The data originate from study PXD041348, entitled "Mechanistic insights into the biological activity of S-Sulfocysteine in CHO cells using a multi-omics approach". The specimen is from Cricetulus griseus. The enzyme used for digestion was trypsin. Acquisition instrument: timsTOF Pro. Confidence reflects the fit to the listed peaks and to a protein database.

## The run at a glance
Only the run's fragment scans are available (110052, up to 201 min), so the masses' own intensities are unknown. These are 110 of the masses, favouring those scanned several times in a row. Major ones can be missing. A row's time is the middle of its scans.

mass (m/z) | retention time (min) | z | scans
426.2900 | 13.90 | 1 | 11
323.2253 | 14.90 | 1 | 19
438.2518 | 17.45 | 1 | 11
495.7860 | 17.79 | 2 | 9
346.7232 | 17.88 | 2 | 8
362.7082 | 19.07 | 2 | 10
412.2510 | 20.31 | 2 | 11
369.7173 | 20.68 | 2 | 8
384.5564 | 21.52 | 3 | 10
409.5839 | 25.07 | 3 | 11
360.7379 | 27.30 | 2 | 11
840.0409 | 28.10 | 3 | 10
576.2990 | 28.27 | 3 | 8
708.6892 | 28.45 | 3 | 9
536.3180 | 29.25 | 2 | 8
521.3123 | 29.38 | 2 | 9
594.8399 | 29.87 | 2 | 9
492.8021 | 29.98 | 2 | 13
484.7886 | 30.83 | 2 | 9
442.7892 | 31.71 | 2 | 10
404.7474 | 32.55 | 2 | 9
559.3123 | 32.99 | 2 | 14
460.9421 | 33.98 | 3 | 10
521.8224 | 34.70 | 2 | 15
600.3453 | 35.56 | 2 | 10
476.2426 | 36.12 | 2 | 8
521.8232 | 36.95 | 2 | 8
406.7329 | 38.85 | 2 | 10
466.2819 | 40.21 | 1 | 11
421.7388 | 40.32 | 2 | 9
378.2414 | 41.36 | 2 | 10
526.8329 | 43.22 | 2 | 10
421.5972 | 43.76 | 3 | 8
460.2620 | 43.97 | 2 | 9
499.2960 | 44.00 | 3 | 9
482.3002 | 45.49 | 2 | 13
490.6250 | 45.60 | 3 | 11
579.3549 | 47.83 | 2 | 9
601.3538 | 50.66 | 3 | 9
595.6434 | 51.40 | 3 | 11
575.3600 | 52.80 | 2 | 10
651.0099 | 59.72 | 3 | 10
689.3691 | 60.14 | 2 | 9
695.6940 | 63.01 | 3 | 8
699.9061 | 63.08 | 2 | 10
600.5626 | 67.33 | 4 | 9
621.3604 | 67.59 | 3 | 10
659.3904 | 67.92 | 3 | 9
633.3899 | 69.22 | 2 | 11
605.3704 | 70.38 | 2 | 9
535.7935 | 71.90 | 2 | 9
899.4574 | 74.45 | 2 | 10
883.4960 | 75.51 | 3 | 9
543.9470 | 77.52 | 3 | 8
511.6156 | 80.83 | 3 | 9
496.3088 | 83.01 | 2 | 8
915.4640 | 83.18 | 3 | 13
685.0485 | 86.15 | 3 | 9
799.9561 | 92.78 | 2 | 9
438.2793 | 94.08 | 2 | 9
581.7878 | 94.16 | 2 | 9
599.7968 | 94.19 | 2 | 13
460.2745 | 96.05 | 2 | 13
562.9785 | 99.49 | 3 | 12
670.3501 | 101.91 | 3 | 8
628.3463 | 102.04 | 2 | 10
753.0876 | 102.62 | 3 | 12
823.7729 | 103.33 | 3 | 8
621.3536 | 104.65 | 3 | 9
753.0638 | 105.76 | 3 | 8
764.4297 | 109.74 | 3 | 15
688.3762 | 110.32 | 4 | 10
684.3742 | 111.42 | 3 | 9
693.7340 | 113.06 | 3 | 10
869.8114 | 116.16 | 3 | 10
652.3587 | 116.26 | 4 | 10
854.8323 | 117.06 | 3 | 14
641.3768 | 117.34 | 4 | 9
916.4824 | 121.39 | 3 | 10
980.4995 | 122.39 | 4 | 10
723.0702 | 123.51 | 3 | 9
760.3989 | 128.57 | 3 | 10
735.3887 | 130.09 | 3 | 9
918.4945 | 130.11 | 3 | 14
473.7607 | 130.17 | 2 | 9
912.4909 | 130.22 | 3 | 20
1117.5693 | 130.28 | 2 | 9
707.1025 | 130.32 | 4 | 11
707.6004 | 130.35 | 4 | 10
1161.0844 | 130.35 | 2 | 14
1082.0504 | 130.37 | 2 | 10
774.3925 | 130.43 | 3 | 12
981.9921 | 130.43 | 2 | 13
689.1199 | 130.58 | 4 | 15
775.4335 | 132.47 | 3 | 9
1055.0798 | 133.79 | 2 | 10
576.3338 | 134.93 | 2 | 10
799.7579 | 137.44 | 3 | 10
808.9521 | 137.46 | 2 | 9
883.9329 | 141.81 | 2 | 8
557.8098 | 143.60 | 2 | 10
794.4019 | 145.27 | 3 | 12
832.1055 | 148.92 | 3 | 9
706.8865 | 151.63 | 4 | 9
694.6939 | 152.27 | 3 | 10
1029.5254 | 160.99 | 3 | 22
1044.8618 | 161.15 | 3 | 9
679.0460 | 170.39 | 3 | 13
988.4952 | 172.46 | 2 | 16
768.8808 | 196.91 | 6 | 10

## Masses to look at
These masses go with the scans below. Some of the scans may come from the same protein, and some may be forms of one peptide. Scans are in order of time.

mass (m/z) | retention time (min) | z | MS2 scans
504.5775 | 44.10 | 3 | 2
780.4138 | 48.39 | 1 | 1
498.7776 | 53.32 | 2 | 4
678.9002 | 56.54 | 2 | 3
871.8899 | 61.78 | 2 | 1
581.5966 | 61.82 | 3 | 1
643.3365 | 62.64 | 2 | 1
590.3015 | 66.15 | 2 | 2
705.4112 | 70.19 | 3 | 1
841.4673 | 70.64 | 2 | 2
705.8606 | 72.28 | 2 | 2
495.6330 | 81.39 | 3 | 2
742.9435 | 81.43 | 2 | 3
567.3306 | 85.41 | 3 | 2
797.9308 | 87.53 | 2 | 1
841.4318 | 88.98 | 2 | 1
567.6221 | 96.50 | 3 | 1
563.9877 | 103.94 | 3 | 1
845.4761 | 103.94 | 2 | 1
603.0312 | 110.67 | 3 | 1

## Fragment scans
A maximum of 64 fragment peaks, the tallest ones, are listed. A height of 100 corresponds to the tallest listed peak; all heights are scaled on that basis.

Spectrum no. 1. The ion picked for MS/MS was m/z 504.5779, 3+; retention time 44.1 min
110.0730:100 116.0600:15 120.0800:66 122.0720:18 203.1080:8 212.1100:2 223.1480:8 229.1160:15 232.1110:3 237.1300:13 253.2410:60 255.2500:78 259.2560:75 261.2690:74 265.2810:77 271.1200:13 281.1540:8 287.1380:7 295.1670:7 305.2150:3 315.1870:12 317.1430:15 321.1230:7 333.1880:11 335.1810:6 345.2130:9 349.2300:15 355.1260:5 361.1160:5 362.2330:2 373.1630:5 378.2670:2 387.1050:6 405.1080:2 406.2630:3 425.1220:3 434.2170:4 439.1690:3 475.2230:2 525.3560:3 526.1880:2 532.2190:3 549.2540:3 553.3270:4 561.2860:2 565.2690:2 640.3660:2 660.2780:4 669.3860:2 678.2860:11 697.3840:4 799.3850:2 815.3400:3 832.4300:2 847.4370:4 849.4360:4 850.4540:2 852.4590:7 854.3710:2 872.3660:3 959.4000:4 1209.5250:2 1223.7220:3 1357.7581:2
Interpretation: [TMTpro]-TFSGHEDC[Carbamidomethyl]VR
Estimated probability: 99%
Annotation: 110.0730 (Imm-H), 120.0800 (Imm-F), 305.2150 (whole tag), 378.2670 (a1), 405.1080 (internal EDC[Carbamidomethyl]), 406.2630 (b1), 434.2170 (y3), 532.2190 (y4-NH3), 553.3270 (b2), 640.3660 (b3), 660.2780 (y5-H2O), 669.3860 (a4), 678.2860 (y5), 697.3840 (b4), 815.3400 (y6), 872.3660 (y7), 959.4000 (y8)

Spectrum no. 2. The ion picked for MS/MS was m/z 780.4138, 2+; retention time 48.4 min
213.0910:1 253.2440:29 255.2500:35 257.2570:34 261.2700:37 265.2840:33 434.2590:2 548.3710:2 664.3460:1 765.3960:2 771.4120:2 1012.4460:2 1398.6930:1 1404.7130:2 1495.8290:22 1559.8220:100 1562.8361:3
Interpretation: [TMTpro]-ETETSC[Carbamidomethyl]PK[TMTpro]
Estimated probability: 90%
Annotation: 434.2590 (b1), 548.3710 (y2), 664.3460 (b3), 765.3960 (b4), 771.4120 (precursor-H2O++), 1012.4460 (b6), 1559.8220 (precursor)

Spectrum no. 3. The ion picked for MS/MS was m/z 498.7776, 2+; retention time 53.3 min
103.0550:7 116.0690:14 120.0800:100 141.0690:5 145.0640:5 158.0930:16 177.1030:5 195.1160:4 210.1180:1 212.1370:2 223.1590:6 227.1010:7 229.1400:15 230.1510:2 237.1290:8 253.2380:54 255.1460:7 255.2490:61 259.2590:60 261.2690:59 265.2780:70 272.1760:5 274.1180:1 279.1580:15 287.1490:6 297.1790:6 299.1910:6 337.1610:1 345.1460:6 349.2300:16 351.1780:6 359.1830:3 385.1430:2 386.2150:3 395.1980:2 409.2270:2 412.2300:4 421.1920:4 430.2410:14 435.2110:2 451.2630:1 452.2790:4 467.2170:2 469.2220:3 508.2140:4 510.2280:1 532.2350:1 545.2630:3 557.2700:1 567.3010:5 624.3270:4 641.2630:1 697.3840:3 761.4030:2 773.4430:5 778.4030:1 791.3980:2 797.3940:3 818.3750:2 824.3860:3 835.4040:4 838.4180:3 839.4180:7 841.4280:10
Interpretation: no peptide assigned

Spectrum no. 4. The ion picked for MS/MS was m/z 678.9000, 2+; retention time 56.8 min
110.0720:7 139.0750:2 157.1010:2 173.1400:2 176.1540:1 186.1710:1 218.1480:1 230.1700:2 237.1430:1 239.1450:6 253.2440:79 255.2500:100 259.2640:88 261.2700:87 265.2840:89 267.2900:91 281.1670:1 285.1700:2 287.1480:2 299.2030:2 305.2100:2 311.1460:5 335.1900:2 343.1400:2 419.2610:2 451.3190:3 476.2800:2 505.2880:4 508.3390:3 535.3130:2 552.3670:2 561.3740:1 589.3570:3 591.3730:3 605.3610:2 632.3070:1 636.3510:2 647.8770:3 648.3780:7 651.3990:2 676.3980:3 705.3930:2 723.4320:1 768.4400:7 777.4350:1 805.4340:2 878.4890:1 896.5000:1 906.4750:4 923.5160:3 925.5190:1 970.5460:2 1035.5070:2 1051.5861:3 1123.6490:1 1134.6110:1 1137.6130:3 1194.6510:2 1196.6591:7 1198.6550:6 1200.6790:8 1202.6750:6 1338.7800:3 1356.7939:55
Interpretation: [TMTpro]-NGISETK[TMTpro]
Estimated probability: 90%
Annotation: 419.2610 (b1), 451.3190 (y1), 476.2800 (b2), 552.3670 (y2), 561.3740 (a3), 589.3570 (b3), 676.3980 (b4), 768.4400 (y4), 805.4340 (b5), 878.4890 (a6), 906.4750 (b6), 1356.7939 (precursor)

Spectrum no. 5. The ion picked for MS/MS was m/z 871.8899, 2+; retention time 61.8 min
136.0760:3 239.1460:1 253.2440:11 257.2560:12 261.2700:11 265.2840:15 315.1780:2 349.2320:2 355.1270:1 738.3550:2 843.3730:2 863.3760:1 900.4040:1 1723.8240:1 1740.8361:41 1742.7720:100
Interpretation: [TMTpro]-FC[Carbamidomethyl]C[Carbamidomethyl]QPC[Carbamidomethyl]QPGER
Estimated probability: 60%
Annotation: 843.3730 (y7), 863.3760 (precursor-NH3++), 900.4040 (b4), 1742.7720 (precursor)

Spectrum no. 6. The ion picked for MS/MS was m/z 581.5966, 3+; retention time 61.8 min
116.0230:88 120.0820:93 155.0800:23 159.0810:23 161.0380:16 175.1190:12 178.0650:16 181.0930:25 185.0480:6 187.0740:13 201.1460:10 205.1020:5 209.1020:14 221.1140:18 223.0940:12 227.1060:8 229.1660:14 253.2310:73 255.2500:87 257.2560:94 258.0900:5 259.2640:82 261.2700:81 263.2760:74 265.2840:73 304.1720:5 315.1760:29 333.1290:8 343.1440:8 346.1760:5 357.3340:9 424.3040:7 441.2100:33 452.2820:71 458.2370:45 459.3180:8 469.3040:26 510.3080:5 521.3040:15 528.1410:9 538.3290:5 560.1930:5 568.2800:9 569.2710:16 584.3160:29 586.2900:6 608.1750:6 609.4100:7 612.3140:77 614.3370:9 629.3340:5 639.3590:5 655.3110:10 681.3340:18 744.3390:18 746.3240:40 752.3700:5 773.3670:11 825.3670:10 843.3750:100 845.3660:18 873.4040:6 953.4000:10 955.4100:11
Interpretation: [TMTpro]-FC[Carbamidomethyl]C[Carbamidomethyl]QPC[Carbamidomethyl]QPGER
Estimated probability: 99%
Annotation: 120.0820 (Imm-F), 175.1190 (y1), 181.0930 (y3++), 441.2100 (y4-NH3), 452.2820 (b1), 458.2370 (y4), 568.2800 (y5-H2O), 569.2710 (y5-NH3), 584.3160 (a2), 586.2900 (y5), 612.3140 (b2), 744.3390 (a3), 746.3240 (y6), 825.3670 (y7-H2O), 843.3750 (y7)

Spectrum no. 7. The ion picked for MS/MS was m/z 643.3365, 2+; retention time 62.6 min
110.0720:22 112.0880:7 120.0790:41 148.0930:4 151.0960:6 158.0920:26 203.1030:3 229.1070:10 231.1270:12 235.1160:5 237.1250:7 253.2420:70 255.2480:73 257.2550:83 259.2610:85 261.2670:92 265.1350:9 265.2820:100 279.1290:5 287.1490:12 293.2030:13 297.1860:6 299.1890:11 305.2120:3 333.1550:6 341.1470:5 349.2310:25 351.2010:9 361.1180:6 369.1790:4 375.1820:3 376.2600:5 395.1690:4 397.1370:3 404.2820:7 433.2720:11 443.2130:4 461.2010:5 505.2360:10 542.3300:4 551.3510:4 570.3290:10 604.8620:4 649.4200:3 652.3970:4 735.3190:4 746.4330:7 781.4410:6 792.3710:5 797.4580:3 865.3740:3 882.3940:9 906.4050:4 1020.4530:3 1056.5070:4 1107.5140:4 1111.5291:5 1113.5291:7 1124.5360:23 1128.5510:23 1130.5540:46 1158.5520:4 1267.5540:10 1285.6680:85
Interpretation: [TMTpro]-VFTESQDR
Estimated probability: 90%
Annotation: 112.0880 (Imm-R-NH3), 120.0790 (Imm-F), 158.0920 (y1-NH3), 305.2120 (whole tag), 404.2820 (b1), 505.2360 (y4), 551.3510 (b2), 652.3970 (b3), 735.3190 (y6), 781.4410 (b4), 865.3740 (y7-NH3), 882.3940 (y7), 1285.6680 (precursor)
Looks chimeric with: [TMTpro]-QHLNLNNSEQLC[Carbamidomethyl]R (3+), giving 570.3290 (b2), 792.3710 (y6), 797.4580 (b4), 906.4050 (y7), 1020.4530 (y8)

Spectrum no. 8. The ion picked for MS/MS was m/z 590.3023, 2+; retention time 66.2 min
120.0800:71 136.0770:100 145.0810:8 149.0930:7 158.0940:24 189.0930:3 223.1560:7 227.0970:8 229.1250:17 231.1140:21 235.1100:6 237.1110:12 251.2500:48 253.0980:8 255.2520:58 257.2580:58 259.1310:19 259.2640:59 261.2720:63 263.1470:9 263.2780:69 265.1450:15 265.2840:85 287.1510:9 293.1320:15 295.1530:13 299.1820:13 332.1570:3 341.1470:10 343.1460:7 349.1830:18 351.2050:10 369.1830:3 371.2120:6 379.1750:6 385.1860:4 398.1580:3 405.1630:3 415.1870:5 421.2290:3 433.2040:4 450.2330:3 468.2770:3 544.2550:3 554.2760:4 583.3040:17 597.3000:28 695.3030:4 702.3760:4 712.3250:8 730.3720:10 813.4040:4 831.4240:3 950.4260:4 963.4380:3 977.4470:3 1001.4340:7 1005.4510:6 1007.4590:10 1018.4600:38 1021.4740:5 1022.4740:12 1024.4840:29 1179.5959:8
Interpretation: [TMTpro]-YDFTSSR
Estimated probability: 95%
Annotation: 120.0800 (Imm-F), 136.0770 (Imm-Y), 158.0940 (y1-NH3), 332.1570 (y3-NH3), 349.1830 (y3), 433.2040 (y4-NH3), 450.2330 (y4), 468.2770 (b1), 583.3040 (b2), 597.3000 (y5), 695.3030 (y6-NH3), 702.3760 (a3), 712.3250 (y6), 730.3720 (b3), 813.4040 (b4-H2O), 831.4240 (b4), 1179.5959 (precursor)

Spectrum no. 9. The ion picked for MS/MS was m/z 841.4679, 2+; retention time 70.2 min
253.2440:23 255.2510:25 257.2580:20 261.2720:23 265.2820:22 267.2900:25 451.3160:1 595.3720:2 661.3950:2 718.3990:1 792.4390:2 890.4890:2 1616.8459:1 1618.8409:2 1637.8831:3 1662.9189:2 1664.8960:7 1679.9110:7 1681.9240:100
Interpretation: [TMTpro]-ELNGTAPEDK[TMTpro]
Estimated probability: 90%
Annotation: 451.3160 (y1), 661.3950 (b3), 718.3990 (b4), 792.4390 (y4), 890.4890 (b6), 1681.9240 (precursor)

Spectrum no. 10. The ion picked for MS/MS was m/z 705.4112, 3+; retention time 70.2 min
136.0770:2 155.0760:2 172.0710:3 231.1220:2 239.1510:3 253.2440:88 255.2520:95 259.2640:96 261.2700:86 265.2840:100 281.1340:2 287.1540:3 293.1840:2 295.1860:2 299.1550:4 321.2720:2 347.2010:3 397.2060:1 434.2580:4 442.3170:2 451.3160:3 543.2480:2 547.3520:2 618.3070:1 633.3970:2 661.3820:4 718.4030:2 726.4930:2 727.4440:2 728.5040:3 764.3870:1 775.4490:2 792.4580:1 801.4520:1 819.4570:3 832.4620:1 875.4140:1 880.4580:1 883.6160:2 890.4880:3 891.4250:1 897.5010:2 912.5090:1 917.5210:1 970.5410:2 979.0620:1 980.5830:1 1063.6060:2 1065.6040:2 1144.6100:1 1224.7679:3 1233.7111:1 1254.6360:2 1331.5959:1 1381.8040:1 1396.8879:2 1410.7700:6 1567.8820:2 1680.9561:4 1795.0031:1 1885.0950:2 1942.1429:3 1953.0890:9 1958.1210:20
Relative to scan 9, this peptide measures about 432.29 Da heavier. The peaks in common include that scan's b3, b4, b6 and y1.
Interpretation: [TMTpro]-ELNGTAPEDK[TMTpro]K[TMTpro]
Estimated probability: 90%
Annotation: 434.2580 (b1), 442.3170 (y2++), 451.3160 (y1), 547.3520 (b2), 633.3970 (a3), 661.3820 (b3), 718.4030 (b4), 775.4490 (y9-H2O++), 801.4520 (b5-H2O), 819.4570 (b5), 832.4620 (b10++), 883.6160 (y2), 890.4880 (b6), 1224.7679 (y5), 1567.8820 (y9), 1680.9561 (y10)

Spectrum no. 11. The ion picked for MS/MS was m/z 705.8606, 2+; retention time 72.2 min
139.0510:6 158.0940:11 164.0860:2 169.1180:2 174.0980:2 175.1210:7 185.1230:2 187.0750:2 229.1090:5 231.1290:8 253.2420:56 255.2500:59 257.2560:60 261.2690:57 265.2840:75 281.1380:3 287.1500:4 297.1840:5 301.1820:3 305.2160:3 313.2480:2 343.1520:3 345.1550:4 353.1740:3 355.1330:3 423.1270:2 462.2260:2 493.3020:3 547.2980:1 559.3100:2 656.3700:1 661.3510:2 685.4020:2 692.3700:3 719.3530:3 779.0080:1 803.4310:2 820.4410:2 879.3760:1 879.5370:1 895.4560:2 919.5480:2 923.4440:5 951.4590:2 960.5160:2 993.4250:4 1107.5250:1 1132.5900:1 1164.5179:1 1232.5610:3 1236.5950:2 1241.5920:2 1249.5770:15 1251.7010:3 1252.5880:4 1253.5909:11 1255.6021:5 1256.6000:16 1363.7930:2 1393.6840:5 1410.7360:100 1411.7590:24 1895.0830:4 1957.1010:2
Interpretation: [TMTpro]-INC[Carbamidomethyl]C[Carbamidomethyl]ALAER
Estimated probability: 90%
Annotation: 158.0940 (y1-NH3), 175.1210 (y1), 305.2160 (whole tag), 559.3100 (y5), 692.3700 (b3), 719.3530 (y6), 879.3760 (y7), 923.4440 (b5), 993.4250 (y8), 1236.5950 (b8)

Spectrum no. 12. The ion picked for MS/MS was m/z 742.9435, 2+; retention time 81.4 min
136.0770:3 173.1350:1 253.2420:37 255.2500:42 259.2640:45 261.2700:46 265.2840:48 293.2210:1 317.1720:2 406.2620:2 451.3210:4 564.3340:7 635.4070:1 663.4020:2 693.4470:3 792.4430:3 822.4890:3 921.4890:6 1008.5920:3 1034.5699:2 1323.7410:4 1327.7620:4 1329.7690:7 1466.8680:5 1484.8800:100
Interpretation: [TMTpro]-TASVEEIK[TMTpro]
Estimated probability: 90%
Annotation: 406.2620 (b1), 451.3210 (y1), 564.3340 (b3), 635.4070 (a4), 663.4020 (b4), 693.4470 (y3), 792.4430 (b5), 822.4890 (y4), 921.4890 (b6), 1008.5920 (y6), 1034.5699 (b7), 1484.8800 (precursor)

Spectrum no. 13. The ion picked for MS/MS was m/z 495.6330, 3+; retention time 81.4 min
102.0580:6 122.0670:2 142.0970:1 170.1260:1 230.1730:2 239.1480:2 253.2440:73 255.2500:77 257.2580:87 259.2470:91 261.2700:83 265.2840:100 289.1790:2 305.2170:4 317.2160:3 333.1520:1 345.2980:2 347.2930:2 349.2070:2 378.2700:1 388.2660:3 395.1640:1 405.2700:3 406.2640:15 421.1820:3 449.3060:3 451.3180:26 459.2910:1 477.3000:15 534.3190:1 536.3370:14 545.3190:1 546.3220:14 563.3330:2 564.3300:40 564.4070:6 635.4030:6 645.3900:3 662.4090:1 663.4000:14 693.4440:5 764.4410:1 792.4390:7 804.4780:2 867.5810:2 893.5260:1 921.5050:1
Same neutral mass as scan 12, in a different charge state and at about the same time. Recurring here: that scan's b1, b3, b4, b5, y1 and y3.
Interpretation: [TMTpro]-TASVEEIK[TMTpro]
Estimated probability: 99%
Annotation: 378.2700 (a1), 406.2640 (b1), 449.3060 (a2), 451.3180 (y1), 459.2910 (b2-H2O), 477.3000 (b2), 536.3370 (a3), 546.3220 (b3-H2O), 564.3300 (b3), 564.4070 (y2), 635.4030 (a4), 645.3900 (b4-H2O), 663.4000 (b4), 693.4440 (y3), 792.4390 (b5), 804.4780 (y4-H2O)

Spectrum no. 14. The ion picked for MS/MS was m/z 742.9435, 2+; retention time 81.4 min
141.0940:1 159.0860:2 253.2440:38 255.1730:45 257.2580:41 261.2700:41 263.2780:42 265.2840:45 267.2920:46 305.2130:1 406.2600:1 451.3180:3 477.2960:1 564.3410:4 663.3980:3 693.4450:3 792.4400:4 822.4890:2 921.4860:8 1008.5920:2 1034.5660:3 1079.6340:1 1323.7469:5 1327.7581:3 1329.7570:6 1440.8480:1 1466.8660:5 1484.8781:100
Same precursor as scan 12 and at about the same time. The peaks in common include scan 12's b4, b5, b6, b7, y1, y3, y4 and y6.
Interpretation: [TMTpro]-TASVEEIK[TMTpro]
Estimated probability: 90%
Annotation: 305.2130 (whole tag), 406.2600 (b1), 451.3180 (y1), 477.2960 (b2), 663.3980 (b4), 693.4450 (y3), 792.4400 (b5), 822.4890 (y4), 921.4860 (b6), 1008.5920 (y6), 1034.5660 (b7), 1079.6340 (y7), 1484.8781 (precursor)

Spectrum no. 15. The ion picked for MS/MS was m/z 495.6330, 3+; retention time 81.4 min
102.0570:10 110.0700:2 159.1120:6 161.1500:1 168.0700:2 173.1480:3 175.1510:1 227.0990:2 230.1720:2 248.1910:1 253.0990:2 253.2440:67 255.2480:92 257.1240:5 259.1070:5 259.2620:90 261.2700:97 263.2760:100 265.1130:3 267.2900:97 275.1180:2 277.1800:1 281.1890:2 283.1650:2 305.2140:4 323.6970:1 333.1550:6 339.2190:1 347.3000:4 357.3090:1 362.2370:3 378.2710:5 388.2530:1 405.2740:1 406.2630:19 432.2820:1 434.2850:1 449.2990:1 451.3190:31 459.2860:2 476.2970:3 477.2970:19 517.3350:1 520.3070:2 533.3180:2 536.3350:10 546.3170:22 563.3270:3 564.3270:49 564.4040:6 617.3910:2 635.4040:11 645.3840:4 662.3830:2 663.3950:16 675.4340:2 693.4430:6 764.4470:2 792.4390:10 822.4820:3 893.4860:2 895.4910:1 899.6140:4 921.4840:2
The same precursor as scan 13 and at about the same time. The peaks in common include scan 13's b1, b2, b3, b4, b5, y1, y2 and y3.
Interpretation: [TMTpro]-TASVEEIK[TMTpro]
Estimated probability: 99%
Annotation: 305.2140 (whole tag), 378.2710 (a1), 406.2630 (b1), 434.2850 (y1-NH3), 449.2990 (a2), 451.3190 (y1), 459.2860 (b2-H2O), 477.2970 (b2), 536.3350 (a3), 546.3170 (b3-H2O), 564.3270 (b3), 564.4040 (y2), 635.4040 (a4), 645.3840 (b4-H2O), 663.3950 (b4), 675.4340 (y3-H2O), 693.4430 (y3), 764.4470 (a5), 792.4390 (b5), 822.4820 (y4), 893.4860 (a6), 921.4840 (b6)

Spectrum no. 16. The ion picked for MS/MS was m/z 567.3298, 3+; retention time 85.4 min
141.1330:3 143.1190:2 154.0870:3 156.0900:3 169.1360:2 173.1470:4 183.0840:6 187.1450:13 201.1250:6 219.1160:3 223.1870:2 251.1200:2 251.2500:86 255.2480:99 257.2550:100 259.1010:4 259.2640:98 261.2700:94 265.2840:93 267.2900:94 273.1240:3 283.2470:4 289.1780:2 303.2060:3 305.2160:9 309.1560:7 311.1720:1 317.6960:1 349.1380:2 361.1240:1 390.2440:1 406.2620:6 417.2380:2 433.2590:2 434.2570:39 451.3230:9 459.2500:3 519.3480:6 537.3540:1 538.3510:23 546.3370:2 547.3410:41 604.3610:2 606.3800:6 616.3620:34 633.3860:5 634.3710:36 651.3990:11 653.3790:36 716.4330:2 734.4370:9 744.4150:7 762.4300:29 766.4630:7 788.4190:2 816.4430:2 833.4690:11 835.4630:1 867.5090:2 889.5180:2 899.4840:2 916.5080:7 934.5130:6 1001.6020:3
Interpretation: [TMTpro]-ELSQATIDSK[TMTpro]
Estimated probability: 99%
Annotation: 305.2160 (whole tag), 406.2620 (a1), 434.2570 (b1), 451.3230 (y1), 519.3480 (a2), 538.3510 (y2), 547.3410 (b2), 606.3800 (a3), 616.3620 (b3-H2O), 634.3710 (b3), 653.3790 (y3), 734.4370 (a4), 744.4150 (b4-H2O), 762.4300 (b4), 766.4630 (y4), 816.4430 (b5-NH3), 833.4690 (b5), 867.5090 (y5), 916.5080 (b6-H2O), 934.5130 (b6)

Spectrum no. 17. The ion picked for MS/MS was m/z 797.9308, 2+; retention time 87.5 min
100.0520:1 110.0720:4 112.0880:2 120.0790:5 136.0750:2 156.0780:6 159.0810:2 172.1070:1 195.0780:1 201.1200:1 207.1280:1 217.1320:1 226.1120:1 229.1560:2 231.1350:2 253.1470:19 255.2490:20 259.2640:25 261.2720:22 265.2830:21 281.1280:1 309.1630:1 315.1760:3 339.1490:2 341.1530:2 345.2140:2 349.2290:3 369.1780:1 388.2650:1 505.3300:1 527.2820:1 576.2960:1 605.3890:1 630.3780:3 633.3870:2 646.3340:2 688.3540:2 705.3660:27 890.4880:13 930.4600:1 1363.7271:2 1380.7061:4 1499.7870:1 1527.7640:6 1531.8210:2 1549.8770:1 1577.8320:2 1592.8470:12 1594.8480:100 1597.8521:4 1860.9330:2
Interpretation: [TMTpro]-TVQAADPFTGAGR
Estimated probability: 55%
Annotation: 112.0880 (Imm-R-NH3), 120.0790 (Imm-F), 505.3300 (b2), 605.3890 (a3), 633.3870 (b3), 705.3660 (y7), 890.4880 (b6), 1594.8480 (precursor)

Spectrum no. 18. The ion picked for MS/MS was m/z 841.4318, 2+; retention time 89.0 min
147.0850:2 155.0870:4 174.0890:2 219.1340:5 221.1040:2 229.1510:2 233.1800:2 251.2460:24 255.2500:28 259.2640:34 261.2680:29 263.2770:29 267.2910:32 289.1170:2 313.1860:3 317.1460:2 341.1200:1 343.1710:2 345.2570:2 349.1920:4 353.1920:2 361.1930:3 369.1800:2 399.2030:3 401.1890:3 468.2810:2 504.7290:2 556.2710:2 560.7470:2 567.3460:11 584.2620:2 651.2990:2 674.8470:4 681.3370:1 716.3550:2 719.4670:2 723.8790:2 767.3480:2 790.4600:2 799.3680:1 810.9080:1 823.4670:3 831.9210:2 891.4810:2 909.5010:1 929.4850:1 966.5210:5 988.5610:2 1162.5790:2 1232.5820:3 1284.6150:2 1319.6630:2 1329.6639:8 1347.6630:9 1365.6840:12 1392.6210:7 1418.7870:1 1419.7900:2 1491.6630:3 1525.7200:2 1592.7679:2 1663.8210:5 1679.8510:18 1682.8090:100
Interpretation: [TMTpro]-YVPGTSGPSNTVQA
Estimated probability: 50%
Annotation: 468.2810 (b1), 567.3460 (b2), 716.3550 (y7), 891.4810 (b6-H2O), 909.5010 (b6), 966.5210 (b7), 1365.6840 (b11)

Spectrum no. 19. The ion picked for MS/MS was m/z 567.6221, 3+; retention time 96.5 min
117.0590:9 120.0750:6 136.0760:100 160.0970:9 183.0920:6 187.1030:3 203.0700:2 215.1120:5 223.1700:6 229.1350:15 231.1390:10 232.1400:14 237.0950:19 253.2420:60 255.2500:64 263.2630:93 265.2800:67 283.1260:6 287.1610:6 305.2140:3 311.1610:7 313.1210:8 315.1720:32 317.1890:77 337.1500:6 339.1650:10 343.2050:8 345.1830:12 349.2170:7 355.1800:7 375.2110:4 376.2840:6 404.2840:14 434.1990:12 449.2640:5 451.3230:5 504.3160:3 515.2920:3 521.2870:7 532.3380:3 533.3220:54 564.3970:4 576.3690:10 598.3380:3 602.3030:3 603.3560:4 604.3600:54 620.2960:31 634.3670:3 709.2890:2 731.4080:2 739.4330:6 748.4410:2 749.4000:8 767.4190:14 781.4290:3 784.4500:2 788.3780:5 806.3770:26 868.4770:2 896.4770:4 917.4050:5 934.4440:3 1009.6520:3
Interpretation: [TMTpro]-VEAYQWSVSDGR
Estimated probability: 99%
Annotation: 136.0760 (Imm-Y), 215.1120 (y2-NH3), 232.1400 (y2), 305.2140 (whole tag), 376.2840 (a1), 404.2840 (b1), 434.1990 (y4), 533.3220 (b2), 576.3690 (a3), 604.3600 (b3), 620.2960 (y6), 739.4330 (a4), 767.4190 (b4), 788.3780 (y7-H2O), 806.3770 (y7), 917.4050 (y8-NH3), 934.4440 (y8)

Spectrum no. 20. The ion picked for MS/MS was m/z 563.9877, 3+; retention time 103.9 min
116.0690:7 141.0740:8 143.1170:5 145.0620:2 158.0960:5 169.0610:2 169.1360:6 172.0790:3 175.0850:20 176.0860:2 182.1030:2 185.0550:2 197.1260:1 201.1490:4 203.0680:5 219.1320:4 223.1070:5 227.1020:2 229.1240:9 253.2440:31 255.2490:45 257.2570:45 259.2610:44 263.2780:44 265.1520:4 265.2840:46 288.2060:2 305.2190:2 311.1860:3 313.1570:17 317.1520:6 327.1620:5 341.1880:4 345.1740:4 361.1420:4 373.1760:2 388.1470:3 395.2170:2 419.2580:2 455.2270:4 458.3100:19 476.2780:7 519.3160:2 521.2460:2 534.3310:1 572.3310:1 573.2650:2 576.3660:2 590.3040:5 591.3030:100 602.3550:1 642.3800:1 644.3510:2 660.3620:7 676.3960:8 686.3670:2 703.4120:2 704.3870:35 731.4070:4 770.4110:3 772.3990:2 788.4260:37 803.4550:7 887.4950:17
Interpretation: [TMTpro]-NGDIVVGASDGIIR
Estimated probability: 99%
Annotation: 201.1490 (y3++), 288.2060 (y2), 419.2580 (b1), 458.3100 (y4), 476.2780 (b2), 591.3030 (b3), 660.3620 (y6), 676.3960 (a4), 686.3670 (b4-H2O), 704.3870 (b4), 731.4070 (y7), 770.4110 (y8-H2O), 788.4260 (y8), 803.4550 (b5), 887.4950 (y9)

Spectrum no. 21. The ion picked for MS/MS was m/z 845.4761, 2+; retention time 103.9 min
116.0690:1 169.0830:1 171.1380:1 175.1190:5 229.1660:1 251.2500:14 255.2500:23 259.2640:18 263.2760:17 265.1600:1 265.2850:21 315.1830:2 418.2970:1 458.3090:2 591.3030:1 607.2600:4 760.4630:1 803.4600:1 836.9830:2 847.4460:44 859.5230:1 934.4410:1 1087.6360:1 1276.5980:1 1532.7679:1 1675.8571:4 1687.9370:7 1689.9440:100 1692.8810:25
The same neutral mass as scan 20, at another charge and at about the same time. The peaks in common include scan 20's b3, b5 and y4.
Interpretation: [TMTpro]-NGDIVVGASDGIIR
Estimated probability: 85%
Annotation: 175.1190 (y1), 458.3090 (y4), 591.3030 (b3), 803.4600 (b5), 1689.9440 (precursor)

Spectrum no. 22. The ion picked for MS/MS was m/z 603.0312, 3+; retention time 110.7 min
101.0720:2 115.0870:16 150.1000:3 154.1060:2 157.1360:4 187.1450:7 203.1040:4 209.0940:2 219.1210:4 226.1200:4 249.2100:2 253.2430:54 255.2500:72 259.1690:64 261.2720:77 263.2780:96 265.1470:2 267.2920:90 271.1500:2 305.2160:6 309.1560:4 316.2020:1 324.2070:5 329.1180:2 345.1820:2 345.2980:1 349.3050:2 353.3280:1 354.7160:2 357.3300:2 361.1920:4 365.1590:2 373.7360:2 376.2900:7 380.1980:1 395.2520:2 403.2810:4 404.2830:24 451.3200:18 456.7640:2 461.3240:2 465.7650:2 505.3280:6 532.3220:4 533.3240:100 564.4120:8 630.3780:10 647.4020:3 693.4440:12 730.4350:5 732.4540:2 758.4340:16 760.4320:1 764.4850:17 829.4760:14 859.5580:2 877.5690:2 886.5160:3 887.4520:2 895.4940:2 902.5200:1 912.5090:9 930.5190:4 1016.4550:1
Interpretation: [TMTpro]-VEPQATIAEIK[TMTpro]
Estimated probability: 99%
Annotation: 101.0720 (Imm-Q), 305.2160 (whole tag), 373.7360 (y4-H2O++), 376.2900 (a1), 404.2830 (b1), 451.3200 (y1), 505.3280 (a2), 533.3240 (b2), 564.4120 (y2), 630.3780 (b3), 693.4440 (y3), 758.4340 (b4), 764.4850 (y4), 829.4760 (b5), 859.5580 (y5-H2O), 877.5690 (y5), 912.5090 (b6-H2O), 930.5190 (b6)

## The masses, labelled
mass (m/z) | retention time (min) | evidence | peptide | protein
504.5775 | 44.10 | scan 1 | [TMTpro]-TFSGHEDC[Carbamidomethyl]VR | Plaa
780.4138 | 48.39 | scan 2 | [TMTpro]-ETETSC[Carbamidomethyl]PK[TMTpro] | Fas
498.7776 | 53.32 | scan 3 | not assigned | -
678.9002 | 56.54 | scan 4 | [TMTpro]-NGISETK[TMTpro] | Fas
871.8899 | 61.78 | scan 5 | [TMTpro]-FC[Carbamidomethyl]C[Carbamidomethyl]QPC[Carbamidomethyl]QPGER (uncertain) | Fas, if the peptide is right
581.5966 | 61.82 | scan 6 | [TMTpro]-FC[Carbamidomethyl]C[Carbamidomethyl]QPC[Carbamidomethyl]QPGER | Fas
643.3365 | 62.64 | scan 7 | [TMTpro]-VFTESQDR | Plaa
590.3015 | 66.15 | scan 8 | [TMTpro]-YDFTSSR | Very-long-chain enoyl-CoA reductase (G3HD22)
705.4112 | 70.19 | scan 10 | [TMTpro]-ELNGTAPEDK[TMTpro]K[TMTpro] | Plaa
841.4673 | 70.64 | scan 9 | [TMTpro]-ELNGTAPEDK[TMTpro] | Plaa
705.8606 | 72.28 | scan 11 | [TMTpro]-INC[Carbamidomethyl]C[Carbamidomethyl]ALAER | Fas
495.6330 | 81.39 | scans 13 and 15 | [TMTpro]-TASVEEIK[TMTpro] | Plaa
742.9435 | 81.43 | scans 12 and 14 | [TMTpro]-TASVEEIK[TMTpro] | Plaa
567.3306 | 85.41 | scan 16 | [TMTpro]-ELSQATIDSK[TMTpro] | Plaa
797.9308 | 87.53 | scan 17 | [TMTpro]-TVQAADPFTGAGR (uncertain) | Plaa, if the peptide is right
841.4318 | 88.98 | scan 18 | [TMTpro]-YVPGTSGPSNTVQA (uncertain) | Plaa, if the peptide is right
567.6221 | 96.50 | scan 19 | [TMTpro]-VEAYQWSVSDGR | Plaa
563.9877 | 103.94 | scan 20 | [TMTpro]-NGDIVVGASDGIIR | Plaa
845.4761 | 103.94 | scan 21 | [TMTpro]-NGDIVVGASDGIIR | Plaa
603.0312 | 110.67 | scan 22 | [TMTpro]-VEPQATIAEIK[TMTpro] | Very-long-chain enoyl-CoA reductase (G3HD22)

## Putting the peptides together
- Scans 1, 7, 9, 10, 12, 13, 14, 15, 16, 19, 20 and 21: 8 peptides of Phospholipase A-2-activating protein (Plaa, G3HH63). These scans cover residues 186-195, 282-311, 316-325, 362-373 and 557-567 of its 795 residues. Scans 17 and 18 may belong here too.
- Scans 2, 4, 6 and 11: 4 peptides of Tumor necrosis factor receptor superfamily member 6 (Fas, A0A9J7FPF7). These scans cover residues 63-70, 78-88, 271-277 and 320-328 of its 357 residues. Scan 5 may belong here too.
- Scans 8 and 22: 2 peptides of Very-long-chain enoyl-CoA reductase (I79_008395, G3HD22). These scans cover residues 57-67 and 152-158 of its 367 residues.